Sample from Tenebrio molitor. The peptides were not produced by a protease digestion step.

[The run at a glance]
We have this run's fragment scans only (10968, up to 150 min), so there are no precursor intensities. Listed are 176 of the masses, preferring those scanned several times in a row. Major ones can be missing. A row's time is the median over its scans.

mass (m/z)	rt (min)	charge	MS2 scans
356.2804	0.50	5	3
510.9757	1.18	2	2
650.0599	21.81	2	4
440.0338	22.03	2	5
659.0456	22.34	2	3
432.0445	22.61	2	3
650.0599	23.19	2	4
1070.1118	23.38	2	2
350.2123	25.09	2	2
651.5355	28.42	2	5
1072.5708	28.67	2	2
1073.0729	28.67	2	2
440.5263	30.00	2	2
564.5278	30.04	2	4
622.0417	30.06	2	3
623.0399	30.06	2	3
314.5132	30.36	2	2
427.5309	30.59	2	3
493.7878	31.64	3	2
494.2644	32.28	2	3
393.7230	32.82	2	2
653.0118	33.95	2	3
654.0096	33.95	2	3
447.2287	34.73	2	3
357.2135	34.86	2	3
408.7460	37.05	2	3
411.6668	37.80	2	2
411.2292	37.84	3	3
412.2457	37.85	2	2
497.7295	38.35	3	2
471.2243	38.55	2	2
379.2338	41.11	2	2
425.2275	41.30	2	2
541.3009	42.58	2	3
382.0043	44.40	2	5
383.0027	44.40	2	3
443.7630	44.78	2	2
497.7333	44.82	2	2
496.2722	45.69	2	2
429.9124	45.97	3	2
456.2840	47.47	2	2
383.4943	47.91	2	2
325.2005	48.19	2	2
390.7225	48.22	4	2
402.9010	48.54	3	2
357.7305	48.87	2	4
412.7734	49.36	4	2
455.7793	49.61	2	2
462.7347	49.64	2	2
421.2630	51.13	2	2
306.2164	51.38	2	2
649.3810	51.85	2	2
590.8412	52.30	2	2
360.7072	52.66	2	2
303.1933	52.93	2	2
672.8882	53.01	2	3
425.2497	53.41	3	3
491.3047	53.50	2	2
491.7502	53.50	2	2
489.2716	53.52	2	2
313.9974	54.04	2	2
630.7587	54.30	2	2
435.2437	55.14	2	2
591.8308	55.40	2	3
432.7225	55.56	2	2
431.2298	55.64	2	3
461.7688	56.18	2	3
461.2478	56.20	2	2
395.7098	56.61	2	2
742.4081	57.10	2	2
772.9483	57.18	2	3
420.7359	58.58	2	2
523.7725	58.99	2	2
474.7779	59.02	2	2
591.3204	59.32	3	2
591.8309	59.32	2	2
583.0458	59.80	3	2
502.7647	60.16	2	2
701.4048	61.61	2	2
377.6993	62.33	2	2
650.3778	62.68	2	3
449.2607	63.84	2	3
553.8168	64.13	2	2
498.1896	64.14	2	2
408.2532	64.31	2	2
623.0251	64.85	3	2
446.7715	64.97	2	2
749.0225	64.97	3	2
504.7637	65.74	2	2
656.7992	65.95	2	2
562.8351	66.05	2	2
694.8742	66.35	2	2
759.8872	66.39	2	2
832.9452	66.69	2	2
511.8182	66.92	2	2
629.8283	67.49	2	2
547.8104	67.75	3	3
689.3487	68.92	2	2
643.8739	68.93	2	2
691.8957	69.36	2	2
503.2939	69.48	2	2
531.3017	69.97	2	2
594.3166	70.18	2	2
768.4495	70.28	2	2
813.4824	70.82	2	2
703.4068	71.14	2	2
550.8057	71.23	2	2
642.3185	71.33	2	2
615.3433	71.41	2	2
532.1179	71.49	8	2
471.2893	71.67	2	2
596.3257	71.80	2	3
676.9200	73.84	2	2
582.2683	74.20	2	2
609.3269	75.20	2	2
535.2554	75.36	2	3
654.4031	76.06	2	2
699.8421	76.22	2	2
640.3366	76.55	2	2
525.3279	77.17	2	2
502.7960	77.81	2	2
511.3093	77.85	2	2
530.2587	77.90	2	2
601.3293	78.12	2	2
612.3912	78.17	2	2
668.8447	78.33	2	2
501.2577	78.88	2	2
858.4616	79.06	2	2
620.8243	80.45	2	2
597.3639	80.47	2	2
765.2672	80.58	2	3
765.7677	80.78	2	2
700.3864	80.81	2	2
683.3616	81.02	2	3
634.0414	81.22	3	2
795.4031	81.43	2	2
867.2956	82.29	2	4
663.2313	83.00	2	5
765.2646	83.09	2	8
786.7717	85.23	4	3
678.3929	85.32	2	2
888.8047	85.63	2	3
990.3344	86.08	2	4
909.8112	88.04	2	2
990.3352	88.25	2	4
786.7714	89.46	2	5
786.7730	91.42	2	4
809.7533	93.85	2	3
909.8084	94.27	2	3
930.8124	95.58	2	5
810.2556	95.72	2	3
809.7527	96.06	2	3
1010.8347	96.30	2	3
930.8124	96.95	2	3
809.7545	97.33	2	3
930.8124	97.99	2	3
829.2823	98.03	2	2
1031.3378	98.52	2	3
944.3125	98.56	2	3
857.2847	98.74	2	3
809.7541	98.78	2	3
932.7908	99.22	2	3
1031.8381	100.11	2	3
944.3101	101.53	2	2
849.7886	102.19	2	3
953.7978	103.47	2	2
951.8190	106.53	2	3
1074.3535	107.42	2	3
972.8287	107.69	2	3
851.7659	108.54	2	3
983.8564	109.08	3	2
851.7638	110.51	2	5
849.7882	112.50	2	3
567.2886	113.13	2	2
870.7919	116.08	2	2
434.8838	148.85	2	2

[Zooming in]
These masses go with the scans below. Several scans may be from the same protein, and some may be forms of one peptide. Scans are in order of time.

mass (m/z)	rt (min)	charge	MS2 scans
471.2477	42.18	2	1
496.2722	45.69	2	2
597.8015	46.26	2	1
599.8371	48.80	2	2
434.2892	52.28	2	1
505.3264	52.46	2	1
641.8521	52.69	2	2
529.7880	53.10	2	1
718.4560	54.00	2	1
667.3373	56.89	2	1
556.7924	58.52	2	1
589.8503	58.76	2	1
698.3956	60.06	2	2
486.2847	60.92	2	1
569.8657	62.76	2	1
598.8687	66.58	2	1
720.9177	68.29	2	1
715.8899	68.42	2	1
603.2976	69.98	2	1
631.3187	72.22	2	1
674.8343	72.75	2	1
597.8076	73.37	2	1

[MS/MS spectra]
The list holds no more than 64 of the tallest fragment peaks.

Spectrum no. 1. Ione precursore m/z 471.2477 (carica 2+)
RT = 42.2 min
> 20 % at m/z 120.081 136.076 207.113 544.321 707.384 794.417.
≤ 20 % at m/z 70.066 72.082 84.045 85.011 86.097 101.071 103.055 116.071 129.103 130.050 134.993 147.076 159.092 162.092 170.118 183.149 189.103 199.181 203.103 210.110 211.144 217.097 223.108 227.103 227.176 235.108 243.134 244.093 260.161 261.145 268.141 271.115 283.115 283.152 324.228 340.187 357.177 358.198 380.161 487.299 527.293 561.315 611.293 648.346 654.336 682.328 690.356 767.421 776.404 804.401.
Explained peaks:
120.081 F immonium
707.384 y6
794.417 y7
207.113 a2
544.321 y5
136.076 Y immonium
147.076 y1
235.108 b2
86.097 L/I immonium
130.050 y1-NH3
776.404 y7-H2O
682.328 b6
84.045 Q-NH3 immonium
690.356 y6-NH3
260.161 y2
217.097 b2-H2O
611.293 b5
101.071 Q immonium
527.293 y5-NH3
654.336 a6
487.299 y4
380.161 b3-H2O
243.134 y2-NH3
Top candidate: FSYGRALQ
Estimated probability: 0.99

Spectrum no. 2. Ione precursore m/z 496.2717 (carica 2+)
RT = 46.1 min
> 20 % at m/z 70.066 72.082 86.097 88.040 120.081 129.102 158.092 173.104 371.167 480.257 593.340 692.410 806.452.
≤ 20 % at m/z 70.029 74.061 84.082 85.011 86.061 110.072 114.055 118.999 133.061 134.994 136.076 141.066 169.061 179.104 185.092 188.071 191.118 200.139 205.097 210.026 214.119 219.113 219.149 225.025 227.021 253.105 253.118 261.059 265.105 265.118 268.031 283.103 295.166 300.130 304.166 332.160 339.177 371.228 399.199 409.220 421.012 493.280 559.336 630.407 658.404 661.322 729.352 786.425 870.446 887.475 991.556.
Explained peaks:
593.340 y5
86.097 L/I immonium
806.452 y7
72.082 V immonium
158.092 a2
480.257 y4
692.410 y6
136.076 Y immonium
300.130 b3
399.199 b4
409.220 y3
283.103 b3-NH3
253.118 y2
169.061 b2-NH3
Top candidate: NANVLARYA
Estimated probability: 0.99

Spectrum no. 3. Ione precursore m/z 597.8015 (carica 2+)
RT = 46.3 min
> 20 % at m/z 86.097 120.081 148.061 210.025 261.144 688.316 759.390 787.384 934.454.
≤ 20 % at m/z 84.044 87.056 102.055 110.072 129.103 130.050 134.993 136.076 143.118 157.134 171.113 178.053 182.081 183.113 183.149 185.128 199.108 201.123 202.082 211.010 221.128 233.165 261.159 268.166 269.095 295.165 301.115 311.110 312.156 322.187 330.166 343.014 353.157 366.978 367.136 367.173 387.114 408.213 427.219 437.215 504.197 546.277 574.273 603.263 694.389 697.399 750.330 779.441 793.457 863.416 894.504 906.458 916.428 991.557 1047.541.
Explained peaks:
787.384 b7
934.454 b8
86.097 L/I immonium
120.081 F immonium
261.144 y2
688.316 b6
148.061 y1
759.390 a7
233.165 internal FL-CO
906.458 a8
1047.541 b9
261.159 internal FL
157.134 a2
574.273 b5
102.055 E immonium
185.128 b2
130.050 y1-H2O
408.213 y3
110.072 H immonium
84.044 E-H2O immonium
87.056 N immonium
367.136 internal DHN
322.187 b3
546.277 a5
504.197 internal HDHN
437.215 b4
Top candidate: ALHDHNVFLE
Estimated probability: 0.99

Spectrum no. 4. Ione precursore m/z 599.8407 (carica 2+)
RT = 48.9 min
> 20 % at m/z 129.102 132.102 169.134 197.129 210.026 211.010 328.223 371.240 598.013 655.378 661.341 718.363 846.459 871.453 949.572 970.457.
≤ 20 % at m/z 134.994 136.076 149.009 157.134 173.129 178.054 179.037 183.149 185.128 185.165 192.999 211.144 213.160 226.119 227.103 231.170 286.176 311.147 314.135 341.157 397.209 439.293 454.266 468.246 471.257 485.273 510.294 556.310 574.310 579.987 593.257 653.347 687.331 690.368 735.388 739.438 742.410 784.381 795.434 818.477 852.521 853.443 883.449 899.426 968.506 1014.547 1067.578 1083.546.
Explained peaks:
871.453 b9
328.223 y3
655.378 b7
132.102 y1
314.135 internal SEP
853.443 b9-H2O
1067.578 b11
742.410 b8
185.128 b2
556.310 b6
213.160 y2-H2O
157.134 a2
1014.547 y10
231.170 y2
485.273 b5
968.506 b10
468.246 b5-NH3
Top candidate: LAKDGAVSEPVL
Estimated probability: 0.99

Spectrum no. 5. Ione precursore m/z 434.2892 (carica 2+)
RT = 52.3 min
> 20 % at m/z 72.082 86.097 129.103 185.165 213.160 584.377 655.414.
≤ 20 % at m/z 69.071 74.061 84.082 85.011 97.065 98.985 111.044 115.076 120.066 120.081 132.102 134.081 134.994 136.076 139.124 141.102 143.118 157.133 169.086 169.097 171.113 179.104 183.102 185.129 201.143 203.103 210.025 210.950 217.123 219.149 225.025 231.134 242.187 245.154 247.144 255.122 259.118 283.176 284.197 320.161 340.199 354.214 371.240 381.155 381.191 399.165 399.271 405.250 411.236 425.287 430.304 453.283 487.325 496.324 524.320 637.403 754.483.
Explained peaks:
86.097 L/I immonium
185.165 a2
213.160 b2
655.414 y7
584.377 y6
72.082 V immonium
283.176 internal PGK
453.283 internal PGKGI
84.082 K-NH3 immonium
284.197 b3
132.102 y1
354.214 internal APGK
487.325 y5
141.102 internal AP-CO
169.097 internal AP
754.483 y8
430.304 y4
143.118 internal VA-CO
171.113 internal VA
340.199 internal PGKG
Top candidate: IVAPGKGIL
Estimated probability: 0.99

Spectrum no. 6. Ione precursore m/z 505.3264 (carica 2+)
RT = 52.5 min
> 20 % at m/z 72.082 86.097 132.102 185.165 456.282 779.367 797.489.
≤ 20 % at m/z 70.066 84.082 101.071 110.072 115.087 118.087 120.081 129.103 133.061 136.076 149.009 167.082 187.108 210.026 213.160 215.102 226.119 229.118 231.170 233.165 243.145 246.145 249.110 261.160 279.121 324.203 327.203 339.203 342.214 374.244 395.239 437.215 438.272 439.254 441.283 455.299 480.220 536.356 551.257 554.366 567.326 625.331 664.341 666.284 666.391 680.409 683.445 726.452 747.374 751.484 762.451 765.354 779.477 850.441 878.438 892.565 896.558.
Explained peaks:
86.097 L/I immonium
185.165 a2
72.082 V immonium
456.282 y4
797.489 y7
213.160 b2
779.477 b7
231.170 y2
554.366 b5
226.119 internal PQ
339.203 internal PQL
118.087 y1
70.066 P immonium
342.214 internal VNK
243.145 internal NK
896.558 y8
455.299 b4
536.356 b5-H2O
439.254 y4-NH3
892.565 b8
327.203 b3
441.283 internal VNKV
101.071 Q immonium
683.445 y6
438.272 b4-NH3
762.451 b7-NH3
751.484 a7
84.082 K-NH3 immonium
Top candidate: IVNKVPQLV
Estimated probability: 0.99

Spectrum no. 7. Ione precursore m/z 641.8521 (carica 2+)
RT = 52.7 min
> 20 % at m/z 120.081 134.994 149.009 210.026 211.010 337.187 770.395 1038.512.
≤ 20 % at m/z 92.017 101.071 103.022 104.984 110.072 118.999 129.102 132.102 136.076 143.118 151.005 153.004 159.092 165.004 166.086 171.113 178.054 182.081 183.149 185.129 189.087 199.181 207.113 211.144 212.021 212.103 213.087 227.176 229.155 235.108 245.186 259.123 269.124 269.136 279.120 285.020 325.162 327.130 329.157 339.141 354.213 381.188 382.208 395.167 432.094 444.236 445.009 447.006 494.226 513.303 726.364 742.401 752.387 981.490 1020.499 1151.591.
Explained peaks:
770.395 b6
1038.512 b9
513.303 y5
269.124 internal PNG
132.102 y1
159.092 W immonium
981.490 b8
742.401 a6
444.236 b3
1151.591 b10
227.176 y2-H2O
101.071 Q immonium
245.186 y2
1020.499 b9-H2O
382.208 internal PNGI
752.387 b6-H2O
Top candidate: WTRPTQPNGIL
Estimated probability: 0.98

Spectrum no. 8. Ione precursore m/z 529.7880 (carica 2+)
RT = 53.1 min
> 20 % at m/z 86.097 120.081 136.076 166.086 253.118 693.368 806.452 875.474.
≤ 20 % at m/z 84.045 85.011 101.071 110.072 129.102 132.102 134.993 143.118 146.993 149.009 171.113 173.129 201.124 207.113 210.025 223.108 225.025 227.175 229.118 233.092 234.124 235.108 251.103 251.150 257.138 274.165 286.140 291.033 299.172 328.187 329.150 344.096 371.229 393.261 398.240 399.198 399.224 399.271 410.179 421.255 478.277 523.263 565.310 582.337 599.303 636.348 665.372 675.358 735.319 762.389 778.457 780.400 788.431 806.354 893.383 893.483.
Explained peaks:
166.086 y1
86.097 L/I immonium
253.118 y2
120.081 F immonium
693.368 b7
806.452 b8
875.474 b9-H2O
893.483 b9
675.358 b7-H2O
143.118 a2
171.113 b2
778.457 a8
201.124 internal LS
421.255 b4
110.072 H immonium
565.310 b6
235.108 y2-H2O
478.277 b5
393.261 a4
665.372 a7
84.045 Q-NH3 immonium
173.129 internal LS-CO
410.179 internal HGSQ
101.071 Q immonium
251.150 internal LH
Top candidate: AVLHGSQLSF
Estimated probability: 0.99

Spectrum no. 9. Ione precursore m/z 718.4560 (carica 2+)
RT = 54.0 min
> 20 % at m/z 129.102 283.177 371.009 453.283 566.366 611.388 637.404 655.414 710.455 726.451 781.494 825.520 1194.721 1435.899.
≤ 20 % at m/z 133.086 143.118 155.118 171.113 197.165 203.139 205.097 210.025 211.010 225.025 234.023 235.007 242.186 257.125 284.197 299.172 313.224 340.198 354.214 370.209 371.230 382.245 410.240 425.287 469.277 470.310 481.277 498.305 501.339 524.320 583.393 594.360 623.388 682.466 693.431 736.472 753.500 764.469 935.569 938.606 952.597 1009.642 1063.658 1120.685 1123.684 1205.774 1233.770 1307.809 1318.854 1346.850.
Explained peaks:
1435.899 parent
655.414 y7
781.494 b8
566.366 internal PGKGIL
710.455 b7
726.451 y8
453.283 internal PGKGI
825.520 y9
283.177 internal PGK
611.388 b6
1194.721 y13
938.606 y10
1233.770 b13
203.139 y2
498.305 b5
1120.685 b12
481.277 b5-NH3
370.209 internal IANA
410.240 b4-NH3
583.393 a6
1205.774 a13
242.186 b2
340.198 internal PGKG
1123.684 y12
313.224 b3
1009.642 y11
257.125 internal ANA
594.360 b6-NH3
764.469 b8-NH3
935.569 b10
682.466 a7
354.214 internal APGK
753.500 a8
1318.854 a14
1063.658 b11
470.310 a5
284.197 internal AIV
1307.809 y14
693.431 b7-NH3
501.339 y5
299.172 internal IAN
143.118 internal VA-CO
1346.850 b14
171.113 internal VA
382.245 b8-H2O++
Top candidate: KIANAIVAPGKGILA
Estimated probability: 0.99

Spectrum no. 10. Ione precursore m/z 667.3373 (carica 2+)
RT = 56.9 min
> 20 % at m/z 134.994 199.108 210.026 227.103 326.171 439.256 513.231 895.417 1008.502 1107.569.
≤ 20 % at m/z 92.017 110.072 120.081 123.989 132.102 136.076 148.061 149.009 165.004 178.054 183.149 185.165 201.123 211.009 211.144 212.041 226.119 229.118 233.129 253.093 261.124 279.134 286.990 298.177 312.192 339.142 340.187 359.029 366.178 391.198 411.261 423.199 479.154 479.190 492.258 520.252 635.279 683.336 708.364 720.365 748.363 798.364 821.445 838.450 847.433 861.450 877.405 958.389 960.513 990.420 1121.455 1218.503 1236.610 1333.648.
Explained peaks:
895.417 y8
227.103 b2
326.171 b3
199.108 a2
1008.502 y9
439.256 b4
513.231 y4
1107.569 y10
635.279 internal PDGIHD
411.261 a4
110.072 H immonium
683.336 y6
253.093 internal HD
520.252 internal PDGIH
1236.610 y11
211.144 internal LP
183.149 internal LP-CO
877.405 y8-H2O
229.118 internal EV
201.123 internal EV-CO
821.445 b8
423.199 internal DGIH
708.364 b7
298.177 a3
366.178 internal IHD
798.364 y7
148.061 y1
Top candidate: PEVLPDGIHDLE
Estimated probability: 0.99

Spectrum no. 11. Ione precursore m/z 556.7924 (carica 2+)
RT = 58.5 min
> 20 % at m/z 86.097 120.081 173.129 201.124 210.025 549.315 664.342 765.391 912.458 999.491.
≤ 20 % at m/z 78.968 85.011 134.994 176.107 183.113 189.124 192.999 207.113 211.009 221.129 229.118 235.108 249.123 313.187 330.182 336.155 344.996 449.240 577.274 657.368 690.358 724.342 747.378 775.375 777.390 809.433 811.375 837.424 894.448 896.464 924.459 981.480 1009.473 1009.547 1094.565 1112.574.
Explained peaks:
86.097 L/I immonium
120.081 F immonium
912.458 y8
999.491 y9
765.391 y7
664.342 y6
201.124 b2
549.315 y5
173.129 a2
981.480 y9-H2O
924.459 b8
330.182 b3-H2O
207.113 internal SF-CO
221.129 internal FT-CO
249.123 internal FT
894.448 y8-H2O
235.108 internal SF
183.113 b2-H2O
189.124 y2
896.464 a8
777.390 b7
1112.574 parent
449.240 b4
336.155 internal SFT
747.378 y7-H2O
Top candidate: ISFTDGRFIG
Estimated probability: 0.99

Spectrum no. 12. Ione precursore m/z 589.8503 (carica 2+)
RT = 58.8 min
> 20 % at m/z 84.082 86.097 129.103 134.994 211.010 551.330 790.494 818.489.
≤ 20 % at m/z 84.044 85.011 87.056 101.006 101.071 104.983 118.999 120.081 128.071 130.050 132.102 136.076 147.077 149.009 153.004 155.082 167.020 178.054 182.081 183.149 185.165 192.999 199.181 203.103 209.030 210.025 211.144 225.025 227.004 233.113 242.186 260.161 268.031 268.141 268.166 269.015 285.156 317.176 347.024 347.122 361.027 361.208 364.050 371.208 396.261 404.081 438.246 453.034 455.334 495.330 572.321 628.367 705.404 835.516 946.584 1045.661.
Explained peaks:
818.489 b8
86.097 L/I immonium
551.330 b5
790.494 a8
84.082 K-NH3 immonium
705.404 b7
946.584 b9
628.367 y6
361.208 y3
1045.661 b10
396.261 internal PGIK
233.113 y2
268.166 internal IPG
495.330 internal PGIKV
101.071 Q immonium
438.246 b4
84.044 a1
268.141 b2
Top candidate: (-17.03)-QRGIIPGIKVD
Estimated probability: 0.99

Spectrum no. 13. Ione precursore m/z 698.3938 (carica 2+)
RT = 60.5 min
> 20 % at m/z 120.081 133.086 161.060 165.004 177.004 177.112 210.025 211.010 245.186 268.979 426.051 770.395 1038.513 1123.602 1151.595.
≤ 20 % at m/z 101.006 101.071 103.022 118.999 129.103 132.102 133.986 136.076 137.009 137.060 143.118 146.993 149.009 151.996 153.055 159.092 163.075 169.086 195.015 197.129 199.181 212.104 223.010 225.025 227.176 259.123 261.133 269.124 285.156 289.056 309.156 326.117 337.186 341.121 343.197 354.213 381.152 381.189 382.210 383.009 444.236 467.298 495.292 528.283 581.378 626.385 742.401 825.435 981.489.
Relative to scan 7, the neutral mass is about 113.08 Da heavier. The peaks in common include scan 7's b3, b6, b8, b9, b10, y1 and y2. Moved by the same mass: scan 7's y5 to 626.385 (y6 here).
Explained peaks:
1151.595 b10
1038.513 b9
770.395 b6
245.186 y2
1123.602 a10
269.124 internal PNG
159.092 W immonium
626.385 y6
444.236 b3
382.210 internal PNGI
981.489 b8
132.102 y1
742.401 a6
495.292 internal PNGIL
101.071 Q immonium
227.176 y2-H2O
285.156 internal NGI
Top candidate: WTRPTQPNGILL
Estimated probability: 0.99

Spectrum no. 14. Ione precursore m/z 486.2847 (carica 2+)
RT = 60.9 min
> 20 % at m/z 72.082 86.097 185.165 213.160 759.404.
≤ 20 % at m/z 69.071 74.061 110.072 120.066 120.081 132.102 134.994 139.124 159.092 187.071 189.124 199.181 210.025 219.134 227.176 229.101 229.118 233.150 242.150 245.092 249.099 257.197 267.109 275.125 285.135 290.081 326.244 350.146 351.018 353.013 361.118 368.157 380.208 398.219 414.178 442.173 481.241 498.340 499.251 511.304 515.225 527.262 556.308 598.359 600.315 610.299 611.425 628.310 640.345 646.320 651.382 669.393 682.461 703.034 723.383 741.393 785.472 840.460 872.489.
Explained peaks:
86.097 L/I immonium
185.165 a2
72.082 V immonium
759.404 y6
213.160 b2
398.219 internal LFH
527.262 internal LFHE
499.251 y4
628.310 y5-H2O
267.109 internal HE
110.072 H immonium
646.320 y5
741.393 y6-H2O
132.102 y1
285.135 internal FH
872.489 y7
414.178 internal FHE
199.181 internal IL-CO
481.241 y4-H2O
368.157 internal HET
227.176 internal IL
380.208 y6++
233.150 y2
515.225 internal FHET
74.061 T immonium
120.081 F immonium
249.099 internal HE-H2O
840.460 b7
350.146 internal HET-H2O
326.244 b3
511.304 internal ILFH
Top candidate: VILFHETL
Estimated probability: 0.99

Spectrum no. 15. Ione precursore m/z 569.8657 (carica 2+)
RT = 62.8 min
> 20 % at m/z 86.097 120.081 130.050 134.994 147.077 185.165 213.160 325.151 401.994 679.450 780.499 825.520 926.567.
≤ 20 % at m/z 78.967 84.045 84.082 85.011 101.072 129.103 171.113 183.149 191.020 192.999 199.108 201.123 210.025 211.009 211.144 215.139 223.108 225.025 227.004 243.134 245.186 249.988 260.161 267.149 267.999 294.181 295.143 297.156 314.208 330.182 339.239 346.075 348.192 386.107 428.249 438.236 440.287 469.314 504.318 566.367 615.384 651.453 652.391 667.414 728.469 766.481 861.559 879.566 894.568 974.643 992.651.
Explained peaks:
86.097 L/I immonium
147.077 y1
185.165 a2
213.160 b2
825.520 y7
130.050 y1-NH3
679.450 internal PLKNLI
926.567 y8
879.566 b8
314.208 b3
84.082 K-NH3 immonium
84.045 Q-NH3 immonium
566.367 internal PLKNL
766.481 b7
992.651 b9
260.161 y2
201.123 internal VT
861.559 b8-H2O
183.149 internal PL-CO
615.384 y5
339.239 internal PLK
728.469 y6
211.144 internal PL
440.287 b8++
974.643 b9-H2O
469.314 internal LKNL
504.318 y9-H2O++
101.072 Q immonium
243.134 y2-NH3
199.108 internal TP
171.113 internal TP-CO
Top candidate: LVTPLKNLIQ
Estimated probability: 0.99

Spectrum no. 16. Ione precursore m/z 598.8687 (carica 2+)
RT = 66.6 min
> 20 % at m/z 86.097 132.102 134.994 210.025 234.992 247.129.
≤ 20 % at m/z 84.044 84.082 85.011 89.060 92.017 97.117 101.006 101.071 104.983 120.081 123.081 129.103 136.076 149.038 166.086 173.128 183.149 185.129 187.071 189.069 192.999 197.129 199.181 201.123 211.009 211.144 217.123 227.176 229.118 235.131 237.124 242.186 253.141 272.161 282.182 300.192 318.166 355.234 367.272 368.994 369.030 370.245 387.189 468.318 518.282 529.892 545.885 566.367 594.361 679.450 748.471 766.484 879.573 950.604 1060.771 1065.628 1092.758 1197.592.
Explained peaks:
86.097 L/I immonium
247.129 y2
132.102 y1
201.123 internal IS
679.450 b6
187.071 internal AD
370.245 b3
300.192 internal VIS
242.186 b2
950.604 b9
318.166 y3
84.082 K-NH3 immonium
101.071 Q immonium
766.484 b7
173.128 internal IS-CO
1065.628 b10
387.189 internal SIAD
879.573 b8
282.182 internal VIS-H2O
272.161 internal SIA
229.118 y2-H2O
518.282 y5
197.129 internal PV
566.367 b5
185.129 internal IA
84.044 Q-NH3 immonium
748.471 b7-H2O
Top candidate: LKQPVISIADL
Estimated probability: 0.99

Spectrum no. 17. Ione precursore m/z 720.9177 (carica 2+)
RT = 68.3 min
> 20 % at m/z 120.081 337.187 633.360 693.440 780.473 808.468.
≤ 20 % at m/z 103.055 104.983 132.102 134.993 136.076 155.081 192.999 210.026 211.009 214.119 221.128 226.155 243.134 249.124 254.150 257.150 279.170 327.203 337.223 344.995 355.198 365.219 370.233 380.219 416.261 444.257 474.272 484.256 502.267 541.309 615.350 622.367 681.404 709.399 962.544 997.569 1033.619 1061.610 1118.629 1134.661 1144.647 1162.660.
Explained peaks:
808.468 b8
633.360 y6
780.473 a8
120.081 F immonium
1061.610 b11
1162.660 b12
279.170 y2
355.198 internal PGVT
254.150 internal VPG
249.124 internal TF
709.399 b7
221.128 internal TF-CO
444.257 b4
1033.619 a11
1144.647 b12-H2O
155.081 internal PG
997.569 y10
962.544 b10
502.267 internal PGVTF
380.219 y3
365.219 internal VPPA
1134.661 a12
615.350 y6-H2O
416.261 a4
132.102 y1
541.309 b5
681.404 a7
Top candidate: SRTVPPAVPGVTFL
Estimated probability: 0.99

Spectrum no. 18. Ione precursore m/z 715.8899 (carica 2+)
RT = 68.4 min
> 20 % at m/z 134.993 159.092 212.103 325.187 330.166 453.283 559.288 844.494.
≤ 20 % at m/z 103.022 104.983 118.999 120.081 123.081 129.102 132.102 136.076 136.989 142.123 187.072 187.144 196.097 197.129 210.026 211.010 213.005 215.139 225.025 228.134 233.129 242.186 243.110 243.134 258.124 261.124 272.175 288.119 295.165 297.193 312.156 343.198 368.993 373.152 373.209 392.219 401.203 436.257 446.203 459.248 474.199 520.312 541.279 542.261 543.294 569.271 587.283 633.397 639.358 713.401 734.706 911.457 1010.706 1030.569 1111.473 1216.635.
Explained peaks:
844.494 y7
325.187 internal PNI
453.283 internal PNIK
212.103 internal PN
159.092 W immonium
330.166 b3
559.288 a5
520.312 y4
1030.569 y8
401.203 b4
474.199 internal TDAW
587.283 b5
392.219 y3
288.119 internal TDA
215.139 b2
187.144 a2
1216.635 y10
242.186 internal IK
312.156 b3-H2O
233.129 internal PY-CO
258.124 internal AW
136.076 Y immonium
373.209 a4
373.152 internal DAW
569.271 b5-H2O
197.129 b2-H2O
261.124 internal PY
132.102 y1
713.401 internal PNIKPY
295.165 y2
911.457 b8
228.134 internal NI
633.397 y5
187.072 internal DA
Top candidate: ITDAWPNIKPYL
Estimated probability: 0.99

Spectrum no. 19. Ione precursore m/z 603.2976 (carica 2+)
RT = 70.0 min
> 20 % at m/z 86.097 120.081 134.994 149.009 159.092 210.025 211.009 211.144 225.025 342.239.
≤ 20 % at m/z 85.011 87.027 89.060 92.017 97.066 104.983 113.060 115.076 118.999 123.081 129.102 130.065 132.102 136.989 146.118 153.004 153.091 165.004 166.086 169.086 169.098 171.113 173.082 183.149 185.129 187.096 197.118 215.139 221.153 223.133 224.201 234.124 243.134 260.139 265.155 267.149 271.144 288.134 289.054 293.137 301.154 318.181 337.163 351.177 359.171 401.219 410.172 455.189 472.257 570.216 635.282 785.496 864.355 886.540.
Explained peaks:
86.097 L/I immonium
342.239 y3
120.081 F immonium
864.355 b9
455.189 internal PAGGGD
132.102 y1
410.172 b3
267.149 a2
635.282 b6
Top candidate: FFDPAGGGDPIL
Estimated probability: 0.90

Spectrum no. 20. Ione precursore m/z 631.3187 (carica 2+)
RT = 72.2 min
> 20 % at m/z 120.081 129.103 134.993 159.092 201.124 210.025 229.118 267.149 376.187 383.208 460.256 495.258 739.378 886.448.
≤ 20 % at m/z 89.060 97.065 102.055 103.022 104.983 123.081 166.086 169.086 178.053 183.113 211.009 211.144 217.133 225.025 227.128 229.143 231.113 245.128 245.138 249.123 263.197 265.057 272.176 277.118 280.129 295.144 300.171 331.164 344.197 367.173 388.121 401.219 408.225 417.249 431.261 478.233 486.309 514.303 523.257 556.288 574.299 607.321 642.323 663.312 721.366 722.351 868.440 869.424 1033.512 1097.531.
Explained peaks:
739.378 y6
229.118 b2
120.081 F immonium
201.124 a2
376.187 b3
460.256 internal PFSK
495.258 y4
267.149 internal FF-CO
886.448 y7
1033.512 y8
722.351 y6-NH3
217.133 internal FP-CO
574.299 internal PFSKN
280.129 y2
249.123 internal EF-CO
642.323 y5
102.055 E immonium
166.086 y1
295.144 internal FF
869.424 y7-NH3
721.366 y6-H2O
245.128 internal FP
277.118 internal EF
478.233 y4-NH3
408.225 y3
868.440 y7-H2O
523.257 b4
Top candidate: VEFFPFSKNF
Estimated probability: 0.99

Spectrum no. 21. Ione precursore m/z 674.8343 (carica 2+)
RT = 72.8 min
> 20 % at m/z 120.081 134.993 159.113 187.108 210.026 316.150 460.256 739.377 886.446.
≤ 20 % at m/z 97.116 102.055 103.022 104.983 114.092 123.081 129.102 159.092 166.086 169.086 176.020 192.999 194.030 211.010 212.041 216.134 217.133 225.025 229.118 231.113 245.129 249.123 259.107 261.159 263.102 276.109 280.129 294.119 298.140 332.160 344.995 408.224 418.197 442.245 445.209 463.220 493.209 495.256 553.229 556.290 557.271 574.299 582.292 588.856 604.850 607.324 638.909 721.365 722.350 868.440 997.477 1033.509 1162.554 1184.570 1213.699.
Relative to scan 20, the neutral mass is about 87.03 Da heavier. Shared peaks include scan 20's y1, y2, y3, y4, y6, y7 and y8. Shifted by that mass: that scan's b2 to 316.150 (b3 here), b3 to 463.220 (b4 here).
Explained peaks:
159.113 a2
739.377 y6
120.081 F immonium
187.108 b2
316.150 b3
886.446 y7
460.256 internal PFSK
1162.554 y9
216.134 internal SK
1033.509 y8
495.256 y4
463.220 b4
408.224 y3
332.160 internal PFS
722.350 y6-NH3
166.086 y1
574.299 internal PFSKN
102.055 E immonium
245.129 internal FP
280.129 y2
721.365 y6-H2O
217.133 internal FP-CO
263.102 y2-NH3
298.140 b3-H2O
229.118 internal VE
868.440 y7-H2O
445.209 b4-H2O
Top candidate: SVEFFPFSKNF
Estimated probability: 0.99

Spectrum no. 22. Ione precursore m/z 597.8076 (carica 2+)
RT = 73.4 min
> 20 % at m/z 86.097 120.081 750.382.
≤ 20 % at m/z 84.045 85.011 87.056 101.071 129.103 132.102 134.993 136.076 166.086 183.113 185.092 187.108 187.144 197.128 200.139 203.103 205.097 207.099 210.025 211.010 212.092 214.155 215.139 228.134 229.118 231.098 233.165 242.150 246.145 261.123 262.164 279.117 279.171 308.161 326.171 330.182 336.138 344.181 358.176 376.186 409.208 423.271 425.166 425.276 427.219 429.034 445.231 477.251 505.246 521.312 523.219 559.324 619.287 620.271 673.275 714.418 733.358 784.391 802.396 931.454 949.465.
Explained peaks:
86.097 L/I immonium
120.081 F immonium
750.382 y6
358.176 internal PPY
427.219 b4-H2O
246.145 y2
136.076 Y immonium
87.056 N immonium
229.118 y2-NH3
802.396 b7
132.102 y1
619.287 internal PPYFN
326.171 b3-H2O
231.098 b2
505.246 internal PPYF
733.358 y6-NH3
203.103 a2
215.139 internal TL
445.231 b4
784.391 b7-H2O
197.128 internal TL-H2O
84.045 E-H2O immonium
187.144 internal TL-CO
931.454 b8-H2O
376.186 y3-NH3
344.181 b3
261.123 internal PY
228.134 y2-H2O
949.465 b8
Top candidate: ETLTPPYFNL
Estimated probability: 0.99

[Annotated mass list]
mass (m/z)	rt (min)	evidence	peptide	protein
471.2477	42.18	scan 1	FSYGRALQ	Fructose-bisphosphate aldolase (A0A8J6LDK0)
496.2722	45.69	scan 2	NANVLARYA	Fructose-bisphosphate aldolase (A0A8J6LDK0)
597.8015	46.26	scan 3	ALHDHNVFLE	Fructose-bisphosphate aldolase (A0A8J6LDK0)
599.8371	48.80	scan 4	LAKDGAVSEPVL	BRO1 domain-containing protein (A0A8J6LFQ9)
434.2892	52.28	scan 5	IVAPGKGIL	Fructose-bisphosphate aldolase (A0A8J6LDK0)
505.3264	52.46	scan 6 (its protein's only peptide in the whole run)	IVNKVPQLV	Band 7 domain-containing protein (A0A8J6L8S7) (rests on one peptide)
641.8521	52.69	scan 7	WTRPTQPNGIL	Fibronectin type-III domain-containing protein (A0A8J6LFN4)
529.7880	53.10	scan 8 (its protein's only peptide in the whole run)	AVLHGSQLSF	PH domain-containing protein (A0A8J6LEL6) (rests on one peptide)
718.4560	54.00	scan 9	KIANAIVAPGKGILA	Fructose-bisphosphate aldolase (A0A8J6LDK0)
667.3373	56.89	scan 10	PEVLPDGIHDLE	Fructose-bisphosphate aldolase (A0A8J6LDK0)
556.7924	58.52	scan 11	ISFTDGRFIG	Glutamate synthase [NADH] (A0A8J6H7Q2)
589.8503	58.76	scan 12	(-17.03)-QRGIIPGIKVD	Fructose-bisphosphate aldolase (A0A8J6LDK0)
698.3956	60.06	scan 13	WTRPTQPNGILL	Fibronectin type-III domain-containing protein (A0A8J6LFN4)
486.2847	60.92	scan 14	VILFHETL	Fructose-bisphosphate aldolase (A0A8J6LDK0)
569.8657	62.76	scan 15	LVTPLKNLIQ	BRO1 domain-containing protein (A0A8J6LFQ9)
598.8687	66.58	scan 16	LKQPVISIADL	Glutamate synthase [NADH] (A0A8J6H7Q2)
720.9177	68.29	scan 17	SRTVPPAVPGVTFL	Fructose-bisphosphate aldolase (A0A8J6LDK0)
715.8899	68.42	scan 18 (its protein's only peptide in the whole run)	ITDAWPNIKPYL	small monomeric GTPase (A0A8J6HPP0) (rests on one peptide)
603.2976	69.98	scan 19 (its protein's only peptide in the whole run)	FFDPAGGGDPIL	COX1 (rests on one peptide)
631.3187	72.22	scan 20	VEFFPFSKNF	Fibronectin type-III domain-containing protein (A0A8J6LFN4)
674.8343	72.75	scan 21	SVEFFPFSKNF	Fibronectin type-III domain-containing protein (A0A8J6LFN4)
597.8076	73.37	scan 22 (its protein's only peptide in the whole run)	ETLTPPYFNL	Laminin subunit alpha (A0A8J6HHA1) (rests on one peptide)

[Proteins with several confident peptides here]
- Scans 1, 2, 3, 5, 9, 10, 12, 14 and 17: 9 peptides of Fructose-bisphosphate aldolase (GEV33_013695, A0A8J6LDK0). These scans cover residues 341-355, 400-407, 423-433, 490-498, 512-523, 539-548, 581-594 and 623-630 of its 878 residues.
- Scans 4 and 15: 2 peptides of BRO1 domain-containing protein (GEV33_002812, A0A8J6LFQ9). These scans cover residues 17-26 and 588-599 of its 861 residues.
- Scans 7, 13, 20 and 21: 4 peptides of Fibronectin type-III domain-containing protein (GEV33_011733, A0A8J6LFN4). These scans cover residues 184-194 and 241-252 of its 820 residues.
- Scans 11 and 16: 2 peptides of Glutamate synthase [NADH] (GEV33_013524, A0A8J6H7Q2). These scans cover residues 354-363 and 569-579 of its 2035 residues.